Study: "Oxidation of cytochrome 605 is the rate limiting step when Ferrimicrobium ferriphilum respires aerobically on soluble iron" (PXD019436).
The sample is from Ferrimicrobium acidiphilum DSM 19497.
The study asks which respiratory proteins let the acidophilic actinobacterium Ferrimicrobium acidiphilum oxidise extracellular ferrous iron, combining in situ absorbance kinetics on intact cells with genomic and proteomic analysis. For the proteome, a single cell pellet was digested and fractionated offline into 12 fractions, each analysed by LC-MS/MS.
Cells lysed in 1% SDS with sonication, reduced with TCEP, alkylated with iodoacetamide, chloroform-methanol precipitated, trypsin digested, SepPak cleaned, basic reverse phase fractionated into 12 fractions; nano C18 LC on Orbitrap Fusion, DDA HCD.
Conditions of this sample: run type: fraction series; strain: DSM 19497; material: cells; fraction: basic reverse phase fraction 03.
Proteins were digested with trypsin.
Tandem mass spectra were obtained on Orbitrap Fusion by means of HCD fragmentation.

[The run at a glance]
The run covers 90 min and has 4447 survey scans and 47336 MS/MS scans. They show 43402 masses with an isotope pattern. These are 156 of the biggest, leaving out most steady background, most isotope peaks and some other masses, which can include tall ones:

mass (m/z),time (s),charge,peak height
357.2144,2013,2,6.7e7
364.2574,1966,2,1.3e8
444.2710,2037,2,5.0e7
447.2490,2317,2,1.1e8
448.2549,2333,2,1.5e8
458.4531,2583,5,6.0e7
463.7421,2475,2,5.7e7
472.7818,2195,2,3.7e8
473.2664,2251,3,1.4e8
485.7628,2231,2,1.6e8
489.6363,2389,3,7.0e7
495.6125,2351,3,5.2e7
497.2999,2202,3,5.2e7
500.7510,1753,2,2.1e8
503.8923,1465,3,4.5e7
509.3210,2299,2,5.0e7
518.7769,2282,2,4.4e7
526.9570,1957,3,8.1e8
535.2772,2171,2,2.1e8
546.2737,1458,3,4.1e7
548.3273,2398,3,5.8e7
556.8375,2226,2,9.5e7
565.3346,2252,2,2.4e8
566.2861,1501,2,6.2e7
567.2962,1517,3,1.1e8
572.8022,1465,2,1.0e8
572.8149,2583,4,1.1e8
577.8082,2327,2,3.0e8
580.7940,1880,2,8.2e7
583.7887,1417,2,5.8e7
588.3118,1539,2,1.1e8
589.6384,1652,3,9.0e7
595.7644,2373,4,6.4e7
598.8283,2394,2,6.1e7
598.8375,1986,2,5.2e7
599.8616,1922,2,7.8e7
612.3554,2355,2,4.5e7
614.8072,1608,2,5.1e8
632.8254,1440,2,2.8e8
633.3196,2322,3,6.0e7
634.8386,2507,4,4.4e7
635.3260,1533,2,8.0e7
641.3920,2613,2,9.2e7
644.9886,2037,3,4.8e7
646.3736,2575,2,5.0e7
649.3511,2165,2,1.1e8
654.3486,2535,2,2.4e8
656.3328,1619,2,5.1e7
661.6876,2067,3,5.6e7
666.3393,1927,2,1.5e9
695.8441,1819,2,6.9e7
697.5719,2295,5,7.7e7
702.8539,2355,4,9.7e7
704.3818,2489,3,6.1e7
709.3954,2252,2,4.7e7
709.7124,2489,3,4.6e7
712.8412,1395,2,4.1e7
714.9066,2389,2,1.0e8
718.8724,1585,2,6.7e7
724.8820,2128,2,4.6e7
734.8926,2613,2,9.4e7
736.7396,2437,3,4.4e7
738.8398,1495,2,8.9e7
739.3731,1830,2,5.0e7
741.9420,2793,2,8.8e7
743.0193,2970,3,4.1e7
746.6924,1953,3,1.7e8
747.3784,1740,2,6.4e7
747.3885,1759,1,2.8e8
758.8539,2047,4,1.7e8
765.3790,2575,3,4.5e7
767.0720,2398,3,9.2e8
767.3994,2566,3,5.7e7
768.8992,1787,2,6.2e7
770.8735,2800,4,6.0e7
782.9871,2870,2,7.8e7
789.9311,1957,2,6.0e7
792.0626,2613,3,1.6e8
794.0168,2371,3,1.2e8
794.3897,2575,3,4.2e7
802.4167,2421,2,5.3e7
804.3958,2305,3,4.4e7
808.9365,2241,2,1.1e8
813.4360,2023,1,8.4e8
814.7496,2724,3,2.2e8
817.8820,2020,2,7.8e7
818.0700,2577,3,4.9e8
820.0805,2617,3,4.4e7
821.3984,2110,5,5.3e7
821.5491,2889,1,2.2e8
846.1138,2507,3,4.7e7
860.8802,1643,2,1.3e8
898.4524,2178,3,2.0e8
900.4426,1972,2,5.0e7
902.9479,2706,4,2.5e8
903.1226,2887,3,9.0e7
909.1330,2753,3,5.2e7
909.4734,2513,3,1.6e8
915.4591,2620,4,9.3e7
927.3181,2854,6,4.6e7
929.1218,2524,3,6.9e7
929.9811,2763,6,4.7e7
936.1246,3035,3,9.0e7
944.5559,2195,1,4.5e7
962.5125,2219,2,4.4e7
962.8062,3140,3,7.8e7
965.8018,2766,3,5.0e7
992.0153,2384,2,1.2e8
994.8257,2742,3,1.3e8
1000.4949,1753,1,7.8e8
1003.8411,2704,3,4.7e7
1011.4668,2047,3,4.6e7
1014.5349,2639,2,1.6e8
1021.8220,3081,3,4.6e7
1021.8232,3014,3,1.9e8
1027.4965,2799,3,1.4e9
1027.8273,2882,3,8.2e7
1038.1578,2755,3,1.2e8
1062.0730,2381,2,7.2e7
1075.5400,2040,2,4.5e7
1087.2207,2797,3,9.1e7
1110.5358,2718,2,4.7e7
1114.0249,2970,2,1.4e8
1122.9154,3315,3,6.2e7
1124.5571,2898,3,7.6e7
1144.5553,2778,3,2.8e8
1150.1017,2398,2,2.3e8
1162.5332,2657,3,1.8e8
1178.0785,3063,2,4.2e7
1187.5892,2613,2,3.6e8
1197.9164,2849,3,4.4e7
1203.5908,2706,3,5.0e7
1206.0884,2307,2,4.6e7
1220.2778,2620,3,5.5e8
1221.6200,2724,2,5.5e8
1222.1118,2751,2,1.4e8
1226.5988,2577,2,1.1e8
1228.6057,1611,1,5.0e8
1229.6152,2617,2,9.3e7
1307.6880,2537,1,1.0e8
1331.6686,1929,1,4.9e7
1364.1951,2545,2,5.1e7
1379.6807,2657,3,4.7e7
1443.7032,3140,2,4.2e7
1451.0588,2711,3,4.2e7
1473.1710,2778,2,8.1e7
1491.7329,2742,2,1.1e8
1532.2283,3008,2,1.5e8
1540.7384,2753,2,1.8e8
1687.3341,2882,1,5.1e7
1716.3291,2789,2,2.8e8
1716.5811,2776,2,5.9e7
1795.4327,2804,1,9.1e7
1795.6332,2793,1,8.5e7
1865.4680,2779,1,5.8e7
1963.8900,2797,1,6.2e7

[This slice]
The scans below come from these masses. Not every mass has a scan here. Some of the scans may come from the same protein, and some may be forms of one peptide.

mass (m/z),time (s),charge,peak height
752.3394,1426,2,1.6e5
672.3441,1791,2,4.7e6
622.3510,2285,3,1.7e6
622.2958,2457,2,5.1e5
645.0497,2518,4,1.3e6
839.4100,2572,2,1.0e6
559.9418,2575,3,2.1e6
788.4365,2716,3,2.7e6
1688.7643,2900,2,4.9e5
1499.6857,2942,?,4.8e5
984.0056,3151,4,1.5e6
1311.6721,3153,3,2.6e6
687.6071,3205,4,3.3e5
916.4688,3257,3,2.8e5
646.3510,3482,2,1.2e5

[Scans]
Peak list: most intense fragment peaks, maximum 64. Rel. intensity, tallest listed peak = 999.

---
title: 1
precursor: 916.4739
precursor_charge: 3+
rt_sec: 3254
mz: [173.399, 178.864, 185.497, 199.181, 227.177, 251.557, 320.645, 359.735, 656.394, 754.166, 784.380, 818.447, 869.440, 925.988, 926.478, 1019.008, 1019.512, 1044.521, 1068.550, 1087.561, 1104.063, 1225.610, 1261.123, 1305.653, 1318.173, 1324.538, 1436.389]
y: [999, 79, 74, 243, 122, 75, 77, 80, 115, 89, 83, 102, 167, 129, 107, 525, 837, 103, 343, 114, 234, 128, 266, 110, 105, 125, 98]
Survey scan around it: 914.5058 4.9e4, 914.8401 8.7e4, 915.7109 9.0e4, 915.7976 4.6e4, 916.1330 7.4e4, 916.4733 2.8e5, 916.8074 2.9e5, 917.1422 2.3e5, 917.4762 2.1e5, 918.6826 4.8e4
Fragment assignments:
m/z 1087.561: y9
m/z 1305.653: y11
m/z 784.380: y13 2+
m/z 869.440: y15 2+
m/z 925.988: y16 2+
m/z 1019.008: y18 2+
m/z 1068.550: y19 2+
m/z 1104.063: y20 2+
m/z 1225.610: y22 2+
m/z 1261.123: y23 2+
m/z 227.177: b2
m/z 199.181: a2
m/z 1019.512: y18 2+ isotope
Proposed sequence: IIANEAVGEIGLDFAFSHFDELLAR
Reliability: good
From: Aminopeptidase (pepN, A0A0D8FXE1)

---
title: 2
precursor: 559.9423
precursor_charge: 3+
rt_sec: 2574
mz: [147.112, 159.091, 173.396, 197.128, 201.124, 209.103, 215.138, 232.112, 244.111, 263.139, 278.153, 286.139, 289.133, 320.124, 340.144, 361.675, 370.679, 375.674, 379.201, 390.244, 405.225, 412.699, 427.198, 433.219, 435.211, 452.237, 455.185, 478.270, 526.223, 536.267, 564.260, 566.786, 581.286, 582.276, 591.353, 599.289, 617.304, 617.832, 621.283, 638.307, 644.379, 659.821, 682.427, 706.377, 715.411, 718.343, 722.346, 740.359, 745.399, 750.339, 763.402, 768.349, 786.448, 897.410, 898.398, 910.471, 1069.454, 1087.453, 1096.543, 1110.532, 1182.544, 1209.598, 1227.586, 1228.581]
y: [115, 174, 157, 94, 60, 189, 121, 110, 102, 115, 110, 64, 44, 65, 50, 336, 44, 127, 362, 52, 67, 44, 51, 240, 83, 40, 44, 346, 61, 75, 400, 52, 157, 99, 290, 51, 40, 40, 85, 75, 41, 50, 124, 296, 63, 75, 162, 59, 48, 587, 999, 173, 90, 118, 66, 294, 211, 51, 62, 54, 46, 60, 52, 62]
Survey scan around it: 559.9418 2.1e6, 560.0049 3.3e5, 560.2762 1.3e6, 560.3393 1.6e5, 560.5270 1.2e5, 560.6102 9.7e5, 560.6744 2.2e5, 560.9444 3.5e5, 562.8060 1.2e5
Fragment assignments:
m/z 147.112: y1
m/z 278.153: y2
m/z 379.201: y3
m/z 478.270: y4
m/z 591.353: y5
m/z 706.377: y6
m/z 763.402: y7
m/z 910.471: y8
m/z 1096.543: y9
m/z 1227.586: y10
m/z 718.343: y12 2+
m/z 582.276: b5
m/z 768.349: b6
m/z 1087.453: b9
m/z 745.399: y7-H2O
m/z 433.219: b4-H2O
m/z 564.260: b5-H2O
m/z 750.339: b6-H2O
m/z 375.674: b6-H2O 2+
m/z 897.410: b7-H2O
m/z 1069.454: b9-H2O
m/z 1182.544: b10-H2O
m/z 215.138: a2
m/z 740.359: a6
m/z 201.124: internal VT
m/z 209.103: internal AH
m/z 286.139: internal GDL
m/z 320.124: internal FGD
m/z 340.144: internal AHM
m/z 455.185: internal HMW
m/z 526.223: internal AHMW
m/z 159.091: imm(W)
m/z 1228.581: y10 isotope
Proposed sequence: EIAHMWFGDLVTMK
Reliability: firm
From: Aminopeptidase (pepN, A0A0D8FXE1)

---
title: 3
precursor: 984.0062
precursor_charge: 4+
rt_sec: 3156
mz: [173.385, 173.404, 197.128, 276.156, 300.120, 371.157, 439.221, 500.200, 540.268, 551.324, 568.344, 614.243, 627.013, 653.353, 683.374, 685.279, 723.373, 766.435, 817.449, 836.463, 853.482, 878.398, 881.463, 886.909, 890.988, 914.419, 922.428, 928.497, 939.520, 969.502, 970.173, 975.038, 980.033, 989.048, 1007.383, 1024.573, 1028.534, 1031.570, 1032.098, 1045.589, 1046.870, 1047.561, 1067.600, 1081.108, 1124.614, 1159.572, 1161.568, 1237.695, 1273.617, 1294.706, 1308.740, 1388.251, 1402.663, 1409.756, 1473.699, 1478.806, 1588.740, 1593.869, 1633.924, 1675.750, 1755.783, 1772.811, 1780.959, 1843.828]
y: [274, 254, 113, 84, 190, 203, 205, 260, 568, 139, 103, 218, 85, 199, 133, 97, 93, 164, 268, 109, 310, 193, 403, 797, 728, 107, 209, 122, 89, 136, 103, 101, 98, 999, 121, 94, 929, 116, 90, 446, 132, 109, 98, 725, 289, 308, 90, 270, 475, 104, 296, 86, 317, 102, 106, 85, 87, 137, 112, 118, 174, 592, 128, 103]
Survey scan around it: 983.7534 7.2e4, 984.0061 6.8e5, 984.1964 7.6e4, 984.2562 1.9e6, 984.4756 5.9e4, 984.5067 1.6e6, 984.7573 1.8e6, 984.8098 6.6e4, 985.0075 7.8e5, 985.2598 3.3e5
Fragment assignments:
m/z 276.156: y2
m/z 439.221: y3
m/z 540.268: y4
m/z 653.353: y5
m/z 766.435: y6
m/z 881.463: y7
m/z 1028.534: y8
m/z 1159.572: y9
m/z 1273.617: y10
m/z 1402.663: y11
m/z 1473.699: y12
m/z 1675.750: y14
m/z 1772.811: y15
m/z 886.909: y15 2+
m/z 922.428: y16 2+
m/z 568.344: b6
m/z 683.374: b7
m/z 853.482: b9
m/z 1294.706: b13
m/z 817.449: b16 2+
m/z 1780.959: b17
m/z 890.988: b17 2+
m/z 939.520: b18 2+
m/z 989.048: b19 2+
m/z 1045.589: b20 2+
m/z 1081.108: b21 2+
m/z 1755.783: y15-NH3
m/z 878.398: y15-NH3 2+
m/z 551.324: b6-NH3
m/z 723.373: b8-NH3
m/z 980.033: b19-H2O 2+
m/z 197.128: internal PV
m/z 300.120: internal PSD
m/z 371.157: internal APSD
m/z 500.200: internal PSDAE
m/z 614.243: internal PSDAEN
Proposed sequence: LGALNVDGLPSTRPIEFPVIAPSDAENMFDLLTYEK
Reliability: firm
From: Aminopeptidase (pepN, A0A0D8FXE1)

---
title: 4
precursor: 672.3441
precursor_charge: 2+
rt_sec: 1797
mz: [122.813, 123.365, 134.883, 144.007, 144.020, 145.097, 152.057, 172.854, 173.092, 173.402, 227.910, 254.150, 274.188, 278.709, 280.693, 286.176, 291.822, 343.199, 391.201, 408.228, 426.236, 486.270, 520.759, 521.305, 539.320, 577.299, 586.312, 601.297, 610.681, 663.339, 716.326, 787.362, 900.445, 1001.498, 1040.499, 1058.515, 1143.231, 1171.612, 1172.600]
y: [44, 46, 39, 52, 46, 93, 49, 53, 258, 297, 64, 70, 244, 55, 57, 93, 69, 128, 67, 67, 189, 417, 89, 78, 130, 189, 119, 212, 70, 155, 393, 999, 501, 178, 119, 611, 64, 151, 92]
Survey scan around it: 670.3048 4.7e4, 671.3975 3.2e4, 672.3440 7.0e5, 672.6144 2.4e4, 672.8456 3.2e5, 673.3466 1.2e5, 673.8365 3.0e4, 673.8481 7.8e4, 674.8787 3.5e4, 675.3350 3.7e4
Fragment assignments:
m/z 274.188: y2
m/z 486.270: y4
m/z 601.297: y5
m/z 716.326: y6
m/z 787.362: y7
m/z 900.445: y8
m/z 1001.498: y9
m/z 1058.515: y10
m/z 1171.612: y11
m/z 586.312: y11 2+
m/z 173.092: b2
m/z 286.176: b3
m/z 343.199: b4
m/z 1040.499: y10-H2O
m/z 520.759: y10-H2O 2+
m/z 577.299: y11-H2O 2+
m/z 426.236: b5-H2O
m/z 539.320: b6-H2O
m/z 145.097: a2
m/z 663.339: p-H2O 2+
Proposed sequence: TALGTIADDPDVR
Reliability: firm
From: Aminopeptidase (pepN, A0A0D8FXE1)

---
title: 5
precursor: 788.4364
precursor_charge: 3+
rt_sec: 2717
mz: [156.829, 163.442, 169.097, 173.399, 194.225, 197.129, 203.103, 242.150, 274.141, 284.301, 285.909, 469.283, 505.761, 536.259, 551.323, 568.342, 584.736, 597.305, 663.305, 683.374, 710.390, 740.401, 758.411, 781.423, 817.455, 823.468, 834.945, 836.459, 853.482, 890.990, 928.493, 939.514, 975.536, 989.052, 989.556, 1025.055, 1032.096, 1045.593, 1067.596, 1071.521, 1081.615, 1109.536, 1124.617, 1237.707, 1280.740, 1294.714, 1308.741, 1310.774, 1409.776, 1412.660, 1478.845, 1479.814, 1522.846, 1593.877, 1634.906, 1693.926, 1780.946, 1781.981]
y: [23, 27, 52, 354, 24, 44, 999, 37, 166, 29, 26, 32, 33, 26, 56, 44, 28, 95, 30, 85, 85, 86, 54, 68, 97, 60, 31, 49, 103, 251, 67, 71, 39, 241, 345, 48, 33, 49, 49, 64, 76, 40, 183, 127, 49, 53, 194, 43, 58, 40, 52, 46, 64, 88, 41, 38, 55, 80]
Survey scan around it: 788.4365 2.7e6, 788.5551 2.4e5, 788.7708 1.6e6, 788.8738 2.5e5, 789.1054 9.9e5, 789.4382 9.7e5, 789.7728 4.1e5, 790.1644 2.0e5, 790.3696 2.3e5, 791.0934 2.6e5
Against scan 3, this peptide measures about 1569.71 Da lighter. Shared peaks include scan 3's b9, b13, b16 2+, b17, b17 2+, b18 2+, b19 2+ and b20 2+. Shifted by that mass: scan 3's y15 to 203.103 (y2 here).
Fragment assignments:
m/z 203.103: y2
m/z 274.141: y3
m/z 242.150: b3
m/z 469.283: b5
m/z 568.342: b6
m/z 683.374: b7
m/z 740.401: b8
m/z 853.482: b9
m/z 1294.714: b13
m/z 817.455: b16 2+
m/z 1780.946: b17
m/z 890.990: b17 2+
m/z 939.514: b18 2+
m/z 989.052: b19 2+
m/z 1045.593: b20 2+
m/z 1308.741: y12-H2O
m/z 551.323: b6-NH3
m/z 836.459: b9-NH3
m/z 169.097: internal AP
m/z 197.129: internal PV
m/z 989.556: b19 2+ isotope
Proposed sequence: LGALNVDGLPSTRPIEFPVIAPS
Reliability: firm
From: Aminopeptidase (pepN, A0A0D8FXE1)

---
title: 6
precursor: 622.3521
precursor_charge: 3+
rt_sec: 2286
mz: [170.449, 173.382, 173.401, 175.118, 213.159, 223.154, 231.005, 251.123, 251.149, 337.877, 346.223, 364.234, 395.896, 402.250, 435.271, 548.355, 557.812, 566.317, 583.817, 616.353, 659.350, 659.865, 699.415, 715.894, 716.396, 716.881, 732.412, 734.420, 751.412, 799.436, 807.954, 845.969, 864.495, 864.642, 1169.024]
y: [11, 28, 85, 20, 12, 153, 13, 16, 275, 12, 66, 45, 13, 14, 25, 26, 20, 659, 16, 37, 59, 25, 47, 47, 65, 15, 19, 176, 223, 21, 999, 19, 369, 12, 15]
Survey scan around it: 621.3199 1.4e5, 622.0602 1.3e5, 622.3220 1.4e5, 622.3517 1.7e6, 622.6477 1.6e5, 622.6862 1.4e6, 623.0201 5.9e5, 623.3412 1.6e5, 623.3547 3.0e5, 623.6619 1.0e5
Fragment assignments:
m/z 175.118: y1
m/z 402.250: y3
m/z 699.415: y6
m/z 566.317: y9 2+
m/z 659.350: y11 2+
m/z 715.894: y12 2+
m/z 751.412: y13 2+
m/z 807.954: y14 2+
m/z 864.495: y15 2+
m/z 251.149: b2
m/z 364.234: b3
m/z 435.271: b4
m/z 548.355: b5
m/z 734.420: b7
m/z 583.817: b10 2+
m/z 732.412: b13 2+
m/z 845.969: b15 2+
m/z 799.436: y14-NH3 2+
m/z 346.223: b3-H2O
m/z 223.154: a2
m/z 616.353: p-H2O 3+
m/z 716.396: y12 2+ isotope
Proposed sequence: HLLALADFRQ(+0.98)PSLINR
Reliability: firm
From: Aminopeptidase (pepN, A0A0D8FXE1)

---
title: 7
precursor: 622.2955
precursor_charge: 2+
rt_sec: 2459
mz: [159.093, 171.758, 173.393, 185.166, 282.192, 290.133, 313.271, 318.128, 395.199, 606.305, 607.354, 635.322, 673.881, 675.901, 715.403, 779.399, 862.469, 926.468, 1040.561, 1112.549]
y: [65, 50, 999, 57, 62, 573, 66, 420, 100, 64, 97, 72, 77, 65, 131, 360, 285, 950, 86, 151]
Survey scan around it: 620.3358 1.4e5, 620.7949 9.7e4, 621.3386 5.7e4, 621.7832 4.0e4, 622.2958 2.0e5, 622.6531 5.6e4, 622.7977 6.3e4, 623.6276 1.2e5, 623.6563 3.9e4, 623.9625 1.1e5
Fragment assignments:
m/z 395.199: y3
m/z 607.354: y5
m/z 779.399: y7
m/z 926.468: y8
m/z 1112.549: y9
m/z 318.128: b2
m/z 715.403: y7-CH4SO
m/z 862.469: y8-CH4SO
m/z 290.133: a2
m/z 159.093: imm(W)
Proposed sequence: MWFGDLVTM(+15.99)K
Reliability: firm
From: Aminopeptidase (pepN, A0A0D8FXE1)

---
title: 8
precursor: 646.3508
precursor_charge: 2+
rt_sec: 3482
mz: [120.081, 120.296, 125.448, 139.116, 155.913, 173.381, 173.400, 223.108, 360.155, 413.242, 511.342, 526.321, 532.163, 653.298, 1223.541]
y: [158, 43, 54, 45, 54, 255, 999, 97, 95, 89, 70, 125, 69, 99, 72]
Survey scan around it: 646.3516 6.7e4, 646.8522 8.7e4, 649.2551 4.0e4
Fragment assignments:
m/z 223.108: y2
m/z 653.298: y6
m/z 526.321: b5
m/z 360.155: internal PDF
m/z 413.242: internal DLLA
m/z 120.081: imm(F)
Proposed sequence: LDLLAIPDFAFG
Reliability: good
From: Aminopeptidase (pepN, A0A0D8FXE1)

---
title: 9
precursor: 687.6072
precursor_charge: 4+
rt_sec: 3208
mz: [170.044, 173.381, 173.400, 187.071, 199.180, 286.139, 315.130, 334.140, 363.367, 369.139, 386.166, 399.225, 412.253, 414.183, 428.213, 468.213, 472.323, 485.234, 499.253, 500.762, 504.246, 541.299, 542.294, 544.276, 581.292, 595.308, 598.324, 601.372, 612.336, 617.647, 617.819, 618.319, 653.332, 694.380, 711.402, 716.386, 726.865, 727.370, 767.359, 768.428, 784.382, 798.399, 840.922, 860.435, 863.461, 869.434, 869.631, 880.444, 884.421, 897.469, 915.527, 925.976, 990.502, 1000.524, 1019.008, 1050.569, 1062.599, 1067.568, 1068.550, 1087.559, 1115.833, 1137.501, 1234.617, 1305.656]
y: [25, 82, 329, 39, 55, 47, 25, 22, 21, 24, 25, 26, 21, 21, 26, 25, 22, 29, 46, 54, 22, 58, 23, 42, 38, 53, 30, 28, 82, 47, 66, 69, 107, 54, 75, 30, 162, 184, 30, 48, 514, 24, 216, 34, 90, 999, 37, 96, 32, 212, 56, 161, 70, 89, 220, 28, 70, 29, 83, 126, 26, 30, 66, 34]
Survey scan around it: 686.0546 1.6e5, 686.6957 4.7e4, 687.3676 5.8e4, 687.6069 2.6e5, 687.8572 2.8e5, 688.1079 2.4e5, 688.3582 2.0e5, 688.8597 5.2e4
The same neutral mass as scan 1, in a different charge state. The peaks in common include scan 1's y9, y11, y13 2+, y15 2+, y16 2+, y18 2+ and y19 2+.
Fragment assignments:
m/z 472.323: y4
m/z 601.372: y5
m/z 716.386: y6
m/z 863.461: y7
m/z 1000.524: y8
m/z 500.762: y8 2+
m/z 1087.559: y9
m/z 544.276: y9 2+
m/z 1234.617: y10
m/z 617.819: y10 2+
m/z 1305.656: y11
m/z 653.332: y11 2+
m/z 726.865: y12 2+
m/z 784.382: y13 2+
m/z 840.922: y14 2+
m/z 869.434: y15 2+
m/z 925.976: y16 2+
m/z 617.647: y16 3+
m/z 990.502: y17 2+
m/z 1019.008: y18 2+
m/z 1068.550: y19 2+
m/z 412.253: b4
m/z 541.299: b5
m/z 612.336: b6
m/z 711.402: b7
m/z 768.428: b8
m/z 897.469: b9
m/z 1067.568: b11
m/z 860.435: y15-H2O 2+
m/z 595.308: b6-NH3
m/z 694.380: b7-NH3
m/z 880.444: b9-NH3
m/z 199.180: a2
m/z 187.071: internal GE
m/z 286.139: internal VGE
m/z 315.130: internal ANE
m/z 334.140: internal DFA
m/z 386.166: internal ANEA
m/z 399.225: internal VGEI
m/z 428.213: internal IANE
m/z 618.319: y10 2+ isotope
m/z 727.370: y12 2+ isotope
Proposed sequence: IIANEAVGEIGLDFAFSHFDELLAR
Reliability: firm
From: Aminopeptidase (pepN, A0A0D8FXE1)

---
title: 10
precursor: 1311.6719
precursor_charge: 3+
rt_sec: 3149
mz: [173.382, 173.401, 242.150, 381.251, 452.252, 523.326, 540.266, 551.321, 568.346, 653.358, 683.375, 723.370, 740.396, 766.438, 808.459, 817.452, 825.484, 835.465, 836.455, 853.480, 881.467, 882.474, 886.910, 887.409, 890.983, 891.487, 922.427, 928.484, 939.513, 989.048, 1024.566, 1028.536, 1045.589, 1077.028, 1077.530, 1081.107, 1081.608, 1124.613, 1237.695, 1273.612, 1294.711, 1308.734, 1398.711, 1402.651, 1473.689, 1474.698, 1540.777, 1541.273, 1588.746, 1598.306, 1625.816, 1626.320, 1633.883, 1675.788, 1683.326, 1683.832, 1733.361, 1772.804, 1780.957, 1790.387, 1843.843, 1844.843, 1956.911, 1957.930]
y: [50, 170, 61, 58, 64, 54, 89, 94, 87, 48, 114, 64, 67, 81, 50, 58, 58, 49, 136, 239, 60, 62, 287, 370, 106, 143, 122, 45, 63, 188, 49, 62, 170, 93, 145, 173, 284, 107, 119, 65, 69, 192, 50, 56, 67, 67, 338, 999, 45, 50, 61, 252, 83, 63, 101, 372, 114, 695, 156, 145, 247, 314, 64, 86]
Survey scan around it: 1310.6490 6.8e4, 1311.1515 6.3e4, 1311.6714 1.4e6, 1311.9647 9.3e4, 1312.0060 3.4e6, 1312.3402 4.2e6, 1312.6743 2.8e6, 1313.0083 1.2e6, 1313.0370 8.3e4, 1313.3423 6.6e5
Same neutral mass as scan 3, at another charge and at about the same time. Recurring here: scan 3's y7, y8, y10, y11, y12, y15, y15 2+ and y16 2+.
Fragment assignments:
m/z 540.266: y4
m/z 653.358: y5
m/z 766.438: y6
m/z 881.467: y7
m/z 1028.536: y8
m/z 1273.612: y10
m/z 1402.651: y11
m/z 1473.689: y12
m/z 1588.746: y13
m/z 1772.804: y15
m/z 886.910: y15 2+
m/z 1843.843: y16
m/z 922.427: y16 2+
m/z 1956.911: y17
m/z 1077.028: y19 2+
m/z 1540.777: y27 2+
m/z 1625.816: y29 2+
m/z 1683.326: y30 2+
m/z 242.150: b3
m/z 568.346: b6
m/z 683.375: b7
m/z 740.396: b8
m/z 853.480: b9
m/z 1294.711: b13
m/z 1633.883: b16
m/z 817.452: b16 2+
m/z 1780.957: b17
m/z 890.983: b17 2+
m/z 939.513: b18 2+
m/z 989.048: b19 2+
m/z 1045.589: b20 2+
m/z 1081.107: b21 2+
m/z 452.252: b5-NH3
m/z 551.321: b6-NH3
m/z 723.370: b8-NH3
m/z 835.465: b9-H2O
m/z 836.455: b9-NH3
m/z 882.474: b17-NH3 2+
m/z 825.484: a9
m/z 381.251: internal PVIA
m/z 887.409: y15 2+ isotope
m/z 891.487: b17 2+ isotope
m/z 1077.530: y19 2+ isotope
m/z 1081.608: b21 2+ isotope
m/z 1474.698: y12 isotope
m/z 1541.273: y27 2+ isotope
m/z 1683.832: y30 2+ isotope
m/z 1844.843: y16 isotope
m/z 1957.930: y17 isotope
Proposed sequence: LGALNVDGLPSTRPIEFPVIAPSDAENMFDLLTYEK
Reliability: firm
From: Aminopeptidase (pepN, A0A0D8FXE1)

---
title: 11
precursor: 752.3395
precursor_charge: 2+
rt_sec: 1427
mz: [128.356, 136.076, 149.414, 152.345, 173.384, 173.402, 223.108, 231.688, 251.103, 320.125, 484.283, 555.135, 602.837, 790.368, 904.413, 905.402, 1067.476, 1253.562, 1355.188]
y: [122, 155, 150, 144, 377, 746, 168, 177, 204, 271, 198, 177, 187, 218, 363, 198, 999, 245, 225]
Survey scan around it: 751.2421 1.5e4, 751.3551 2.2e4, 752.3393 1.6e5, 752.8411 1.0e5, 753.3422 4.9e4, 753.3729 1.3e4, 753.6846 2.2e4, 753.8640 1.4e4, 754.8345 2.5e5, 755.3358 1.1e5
Fragment assignments:
m/z 790.368: y7
m/z 904.413: y8
m/z 1067.476: y9
m/z 251.103: b2
m/z 320.125: b3-H2O
m/z 223.108: a2
m/z 136.076: imm(Y)
Proposed sequence: YSSVYNDEQGVSR
Reliability: good
From: Aminopeptidase (pepN, A0A0D8FXE1)

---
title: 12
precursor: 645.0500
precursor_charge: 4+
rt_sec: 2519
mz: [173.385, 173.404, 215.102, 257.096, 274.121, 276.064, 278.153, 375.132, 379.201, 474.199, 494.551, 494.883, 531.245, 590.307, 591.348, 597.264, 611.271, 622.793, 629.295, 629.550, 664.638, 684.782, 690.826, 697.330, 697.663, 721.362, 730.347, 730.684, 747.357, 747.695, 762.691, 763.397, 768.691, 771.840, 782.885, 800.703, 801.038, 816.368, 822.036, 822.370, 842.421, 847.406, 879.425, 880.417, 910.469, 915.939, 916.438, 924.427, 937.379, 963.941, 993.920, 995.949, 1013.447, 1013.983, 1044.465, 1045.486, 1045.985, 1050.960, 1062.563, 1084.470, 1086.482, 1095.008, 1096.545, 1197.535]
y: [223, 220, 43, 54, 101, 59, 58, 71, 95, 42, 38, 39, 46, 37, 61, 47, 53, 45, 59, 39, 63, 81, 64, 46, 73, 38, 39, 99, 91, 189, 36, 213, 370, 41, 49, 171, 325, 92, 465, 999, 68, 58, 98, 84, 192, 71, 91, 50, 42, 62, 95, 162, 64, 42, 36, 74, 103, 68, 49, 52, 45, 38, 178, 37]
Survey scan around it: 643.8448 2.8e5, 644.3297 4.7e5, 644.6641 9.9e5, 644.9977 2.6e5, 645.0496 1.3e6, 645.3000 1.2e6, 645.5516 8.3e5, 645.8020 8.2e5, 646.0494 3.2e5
Relative to scan 2, this peptide measures about 899.37 Da heavier. Recurring here: that scan's y2, y3, y5, y7, y8 and y9.
Fragment assignments:
m/z 278.153: y2
m/z 379.201: y3
m/z 591.348: y5
m/z 763.397: y7
m/z 910.469: y8
m/z 1096.545: y9
m/z 690.826: y11 2+
m/z 782.885: y13 2+
m/z 847.406: y14 2+
m/z 915.939: y15 2+
m/z 995.949: y16 2+
m/z 1045.486: y17 2+
m/z 697.330: y17 3+
m/z 1095.008: y18 2+
m/z 730.347: y18 3+
m/z 768.691: y19 3+
m/z 822.036: y20 3+
m/z 274.121: b2
m/z 1197.535: b10
m/z 494.551: b12 3+
m/z 993.920: b16 2+
m/z 375.132: internal C(+57.02)DV
m/z 474.199: internal C(+57.02)DVV
m/z 494.883: b12 3+ isotope
m/z 697.663: y17 3+ isotope
m/z 730.684: y18 3+ isotope
m/z 822.370: y20 3+ isotope
m/z 916.438: y15 2+ isotope
m/z 1045.985: y17 2+ isotope
Proposed sequence: IC(+57.02)DVVC(+57.02)HEIAHM(+15.99)WFGDLVTMK
Reliability: firm
From: Aminopeptidase (pepN, A0A0D8FXE1)

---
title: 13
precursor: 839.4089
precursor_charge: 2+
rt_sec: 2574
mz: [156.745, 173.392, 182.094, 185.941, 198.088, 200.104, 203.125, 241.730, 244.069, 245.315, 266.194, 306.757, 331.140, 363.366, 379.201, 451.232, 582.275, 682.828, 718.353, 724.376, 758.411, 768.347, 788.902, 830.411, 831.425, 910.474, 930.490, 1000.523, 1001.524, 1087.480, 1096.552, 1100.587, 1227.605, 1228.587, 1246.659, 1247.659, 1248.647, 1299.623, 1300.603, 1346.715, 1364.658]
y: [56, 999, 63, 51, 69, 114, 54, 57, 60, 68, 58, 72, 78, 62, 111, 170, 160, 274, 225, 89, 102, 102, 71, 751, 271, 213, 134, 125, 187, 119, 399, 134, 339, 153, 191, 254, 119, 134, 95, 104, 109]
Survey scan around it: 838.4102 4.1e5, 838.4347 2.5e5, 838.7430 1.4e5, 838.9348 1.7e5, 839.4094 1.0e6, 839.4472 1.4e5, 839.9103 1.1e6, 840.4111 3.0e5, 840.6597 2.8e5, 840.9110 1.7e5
Same neutral mass as scan 2, at another charge and at about the same time. The peaks in common include scan 2's b5, b6, y3, y8, y9, y10 and y12 2+.
Fragment assignments:
m/z 379.201: y3
m/z 910.474: y8
m/z 1096.552: y9
m/z 1227.605: y10
m/z 1364.658: y11
m/z 682.828: y11 2+
m/z 718.353: y12 2+
m/z 451.232: b4
m/z 582.275: b5
m/z 768.347: b6
m/z 1087.480: b9
m/z 1299.623: b11
m/z 830.411: p-H2O 2+
Proposed sequence: EIAHMWFGDLVTMK
Reliability: firm
From: Aminopeptidase (pepN, A0A0D8FXE1)

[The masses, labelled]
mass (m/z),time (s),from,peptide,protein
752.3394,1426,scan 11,YSSVYNDEQGVSR,pepN
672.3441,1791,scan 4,TALGTIADDPDVR,pepN
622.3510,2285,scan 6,HLLALADFRQ(+0.98)PSLINR,pepN
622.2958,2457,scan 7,MWFGDLVTM(+15.99)K,pepN
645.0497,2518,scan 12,IC(+57.02)DVVC(+57.02)HEIAHM(+15.99)WFGDLVTMK,pepN
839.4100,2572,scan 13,EIAHMWFGDLVTMK,pepN
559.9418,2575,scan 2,EIAHMWFGDLVTMK,pepN
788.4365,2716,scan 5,LGALNVDGLPSTRPIEFPVIAPS,pepN
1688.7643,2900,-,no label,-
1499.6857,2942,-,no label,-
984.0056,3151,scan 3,LGALNVDGLPSTRPIEFPVIAPSDAENMFDLLTYEK,pepN
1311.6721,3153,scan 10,LGALNVDGLPSTRPIEFPVIAPSDAENMFDLLTYEK,pepN
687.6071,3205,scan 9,IIANEAVGEIGLDFAFSHFDELLAR,pepN
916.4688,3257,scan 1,IIANEAVGEIGLDFAFSHFDELLAR,pepN
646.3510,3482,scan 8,LDLLAIPDFAFG,pepN

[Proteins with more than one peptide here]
- Scans 1, 2, 3, 4, 5, 6, 7, 8, 9, 10, 11, 12 and 13: 10 peptides of Aminopeptidase (pepN, A0A0D8FXE1). These scans cover residues 110-122, 254-265, 295-315, 353-388, 648-660, 717-732 and 753-777 of its 847 residues.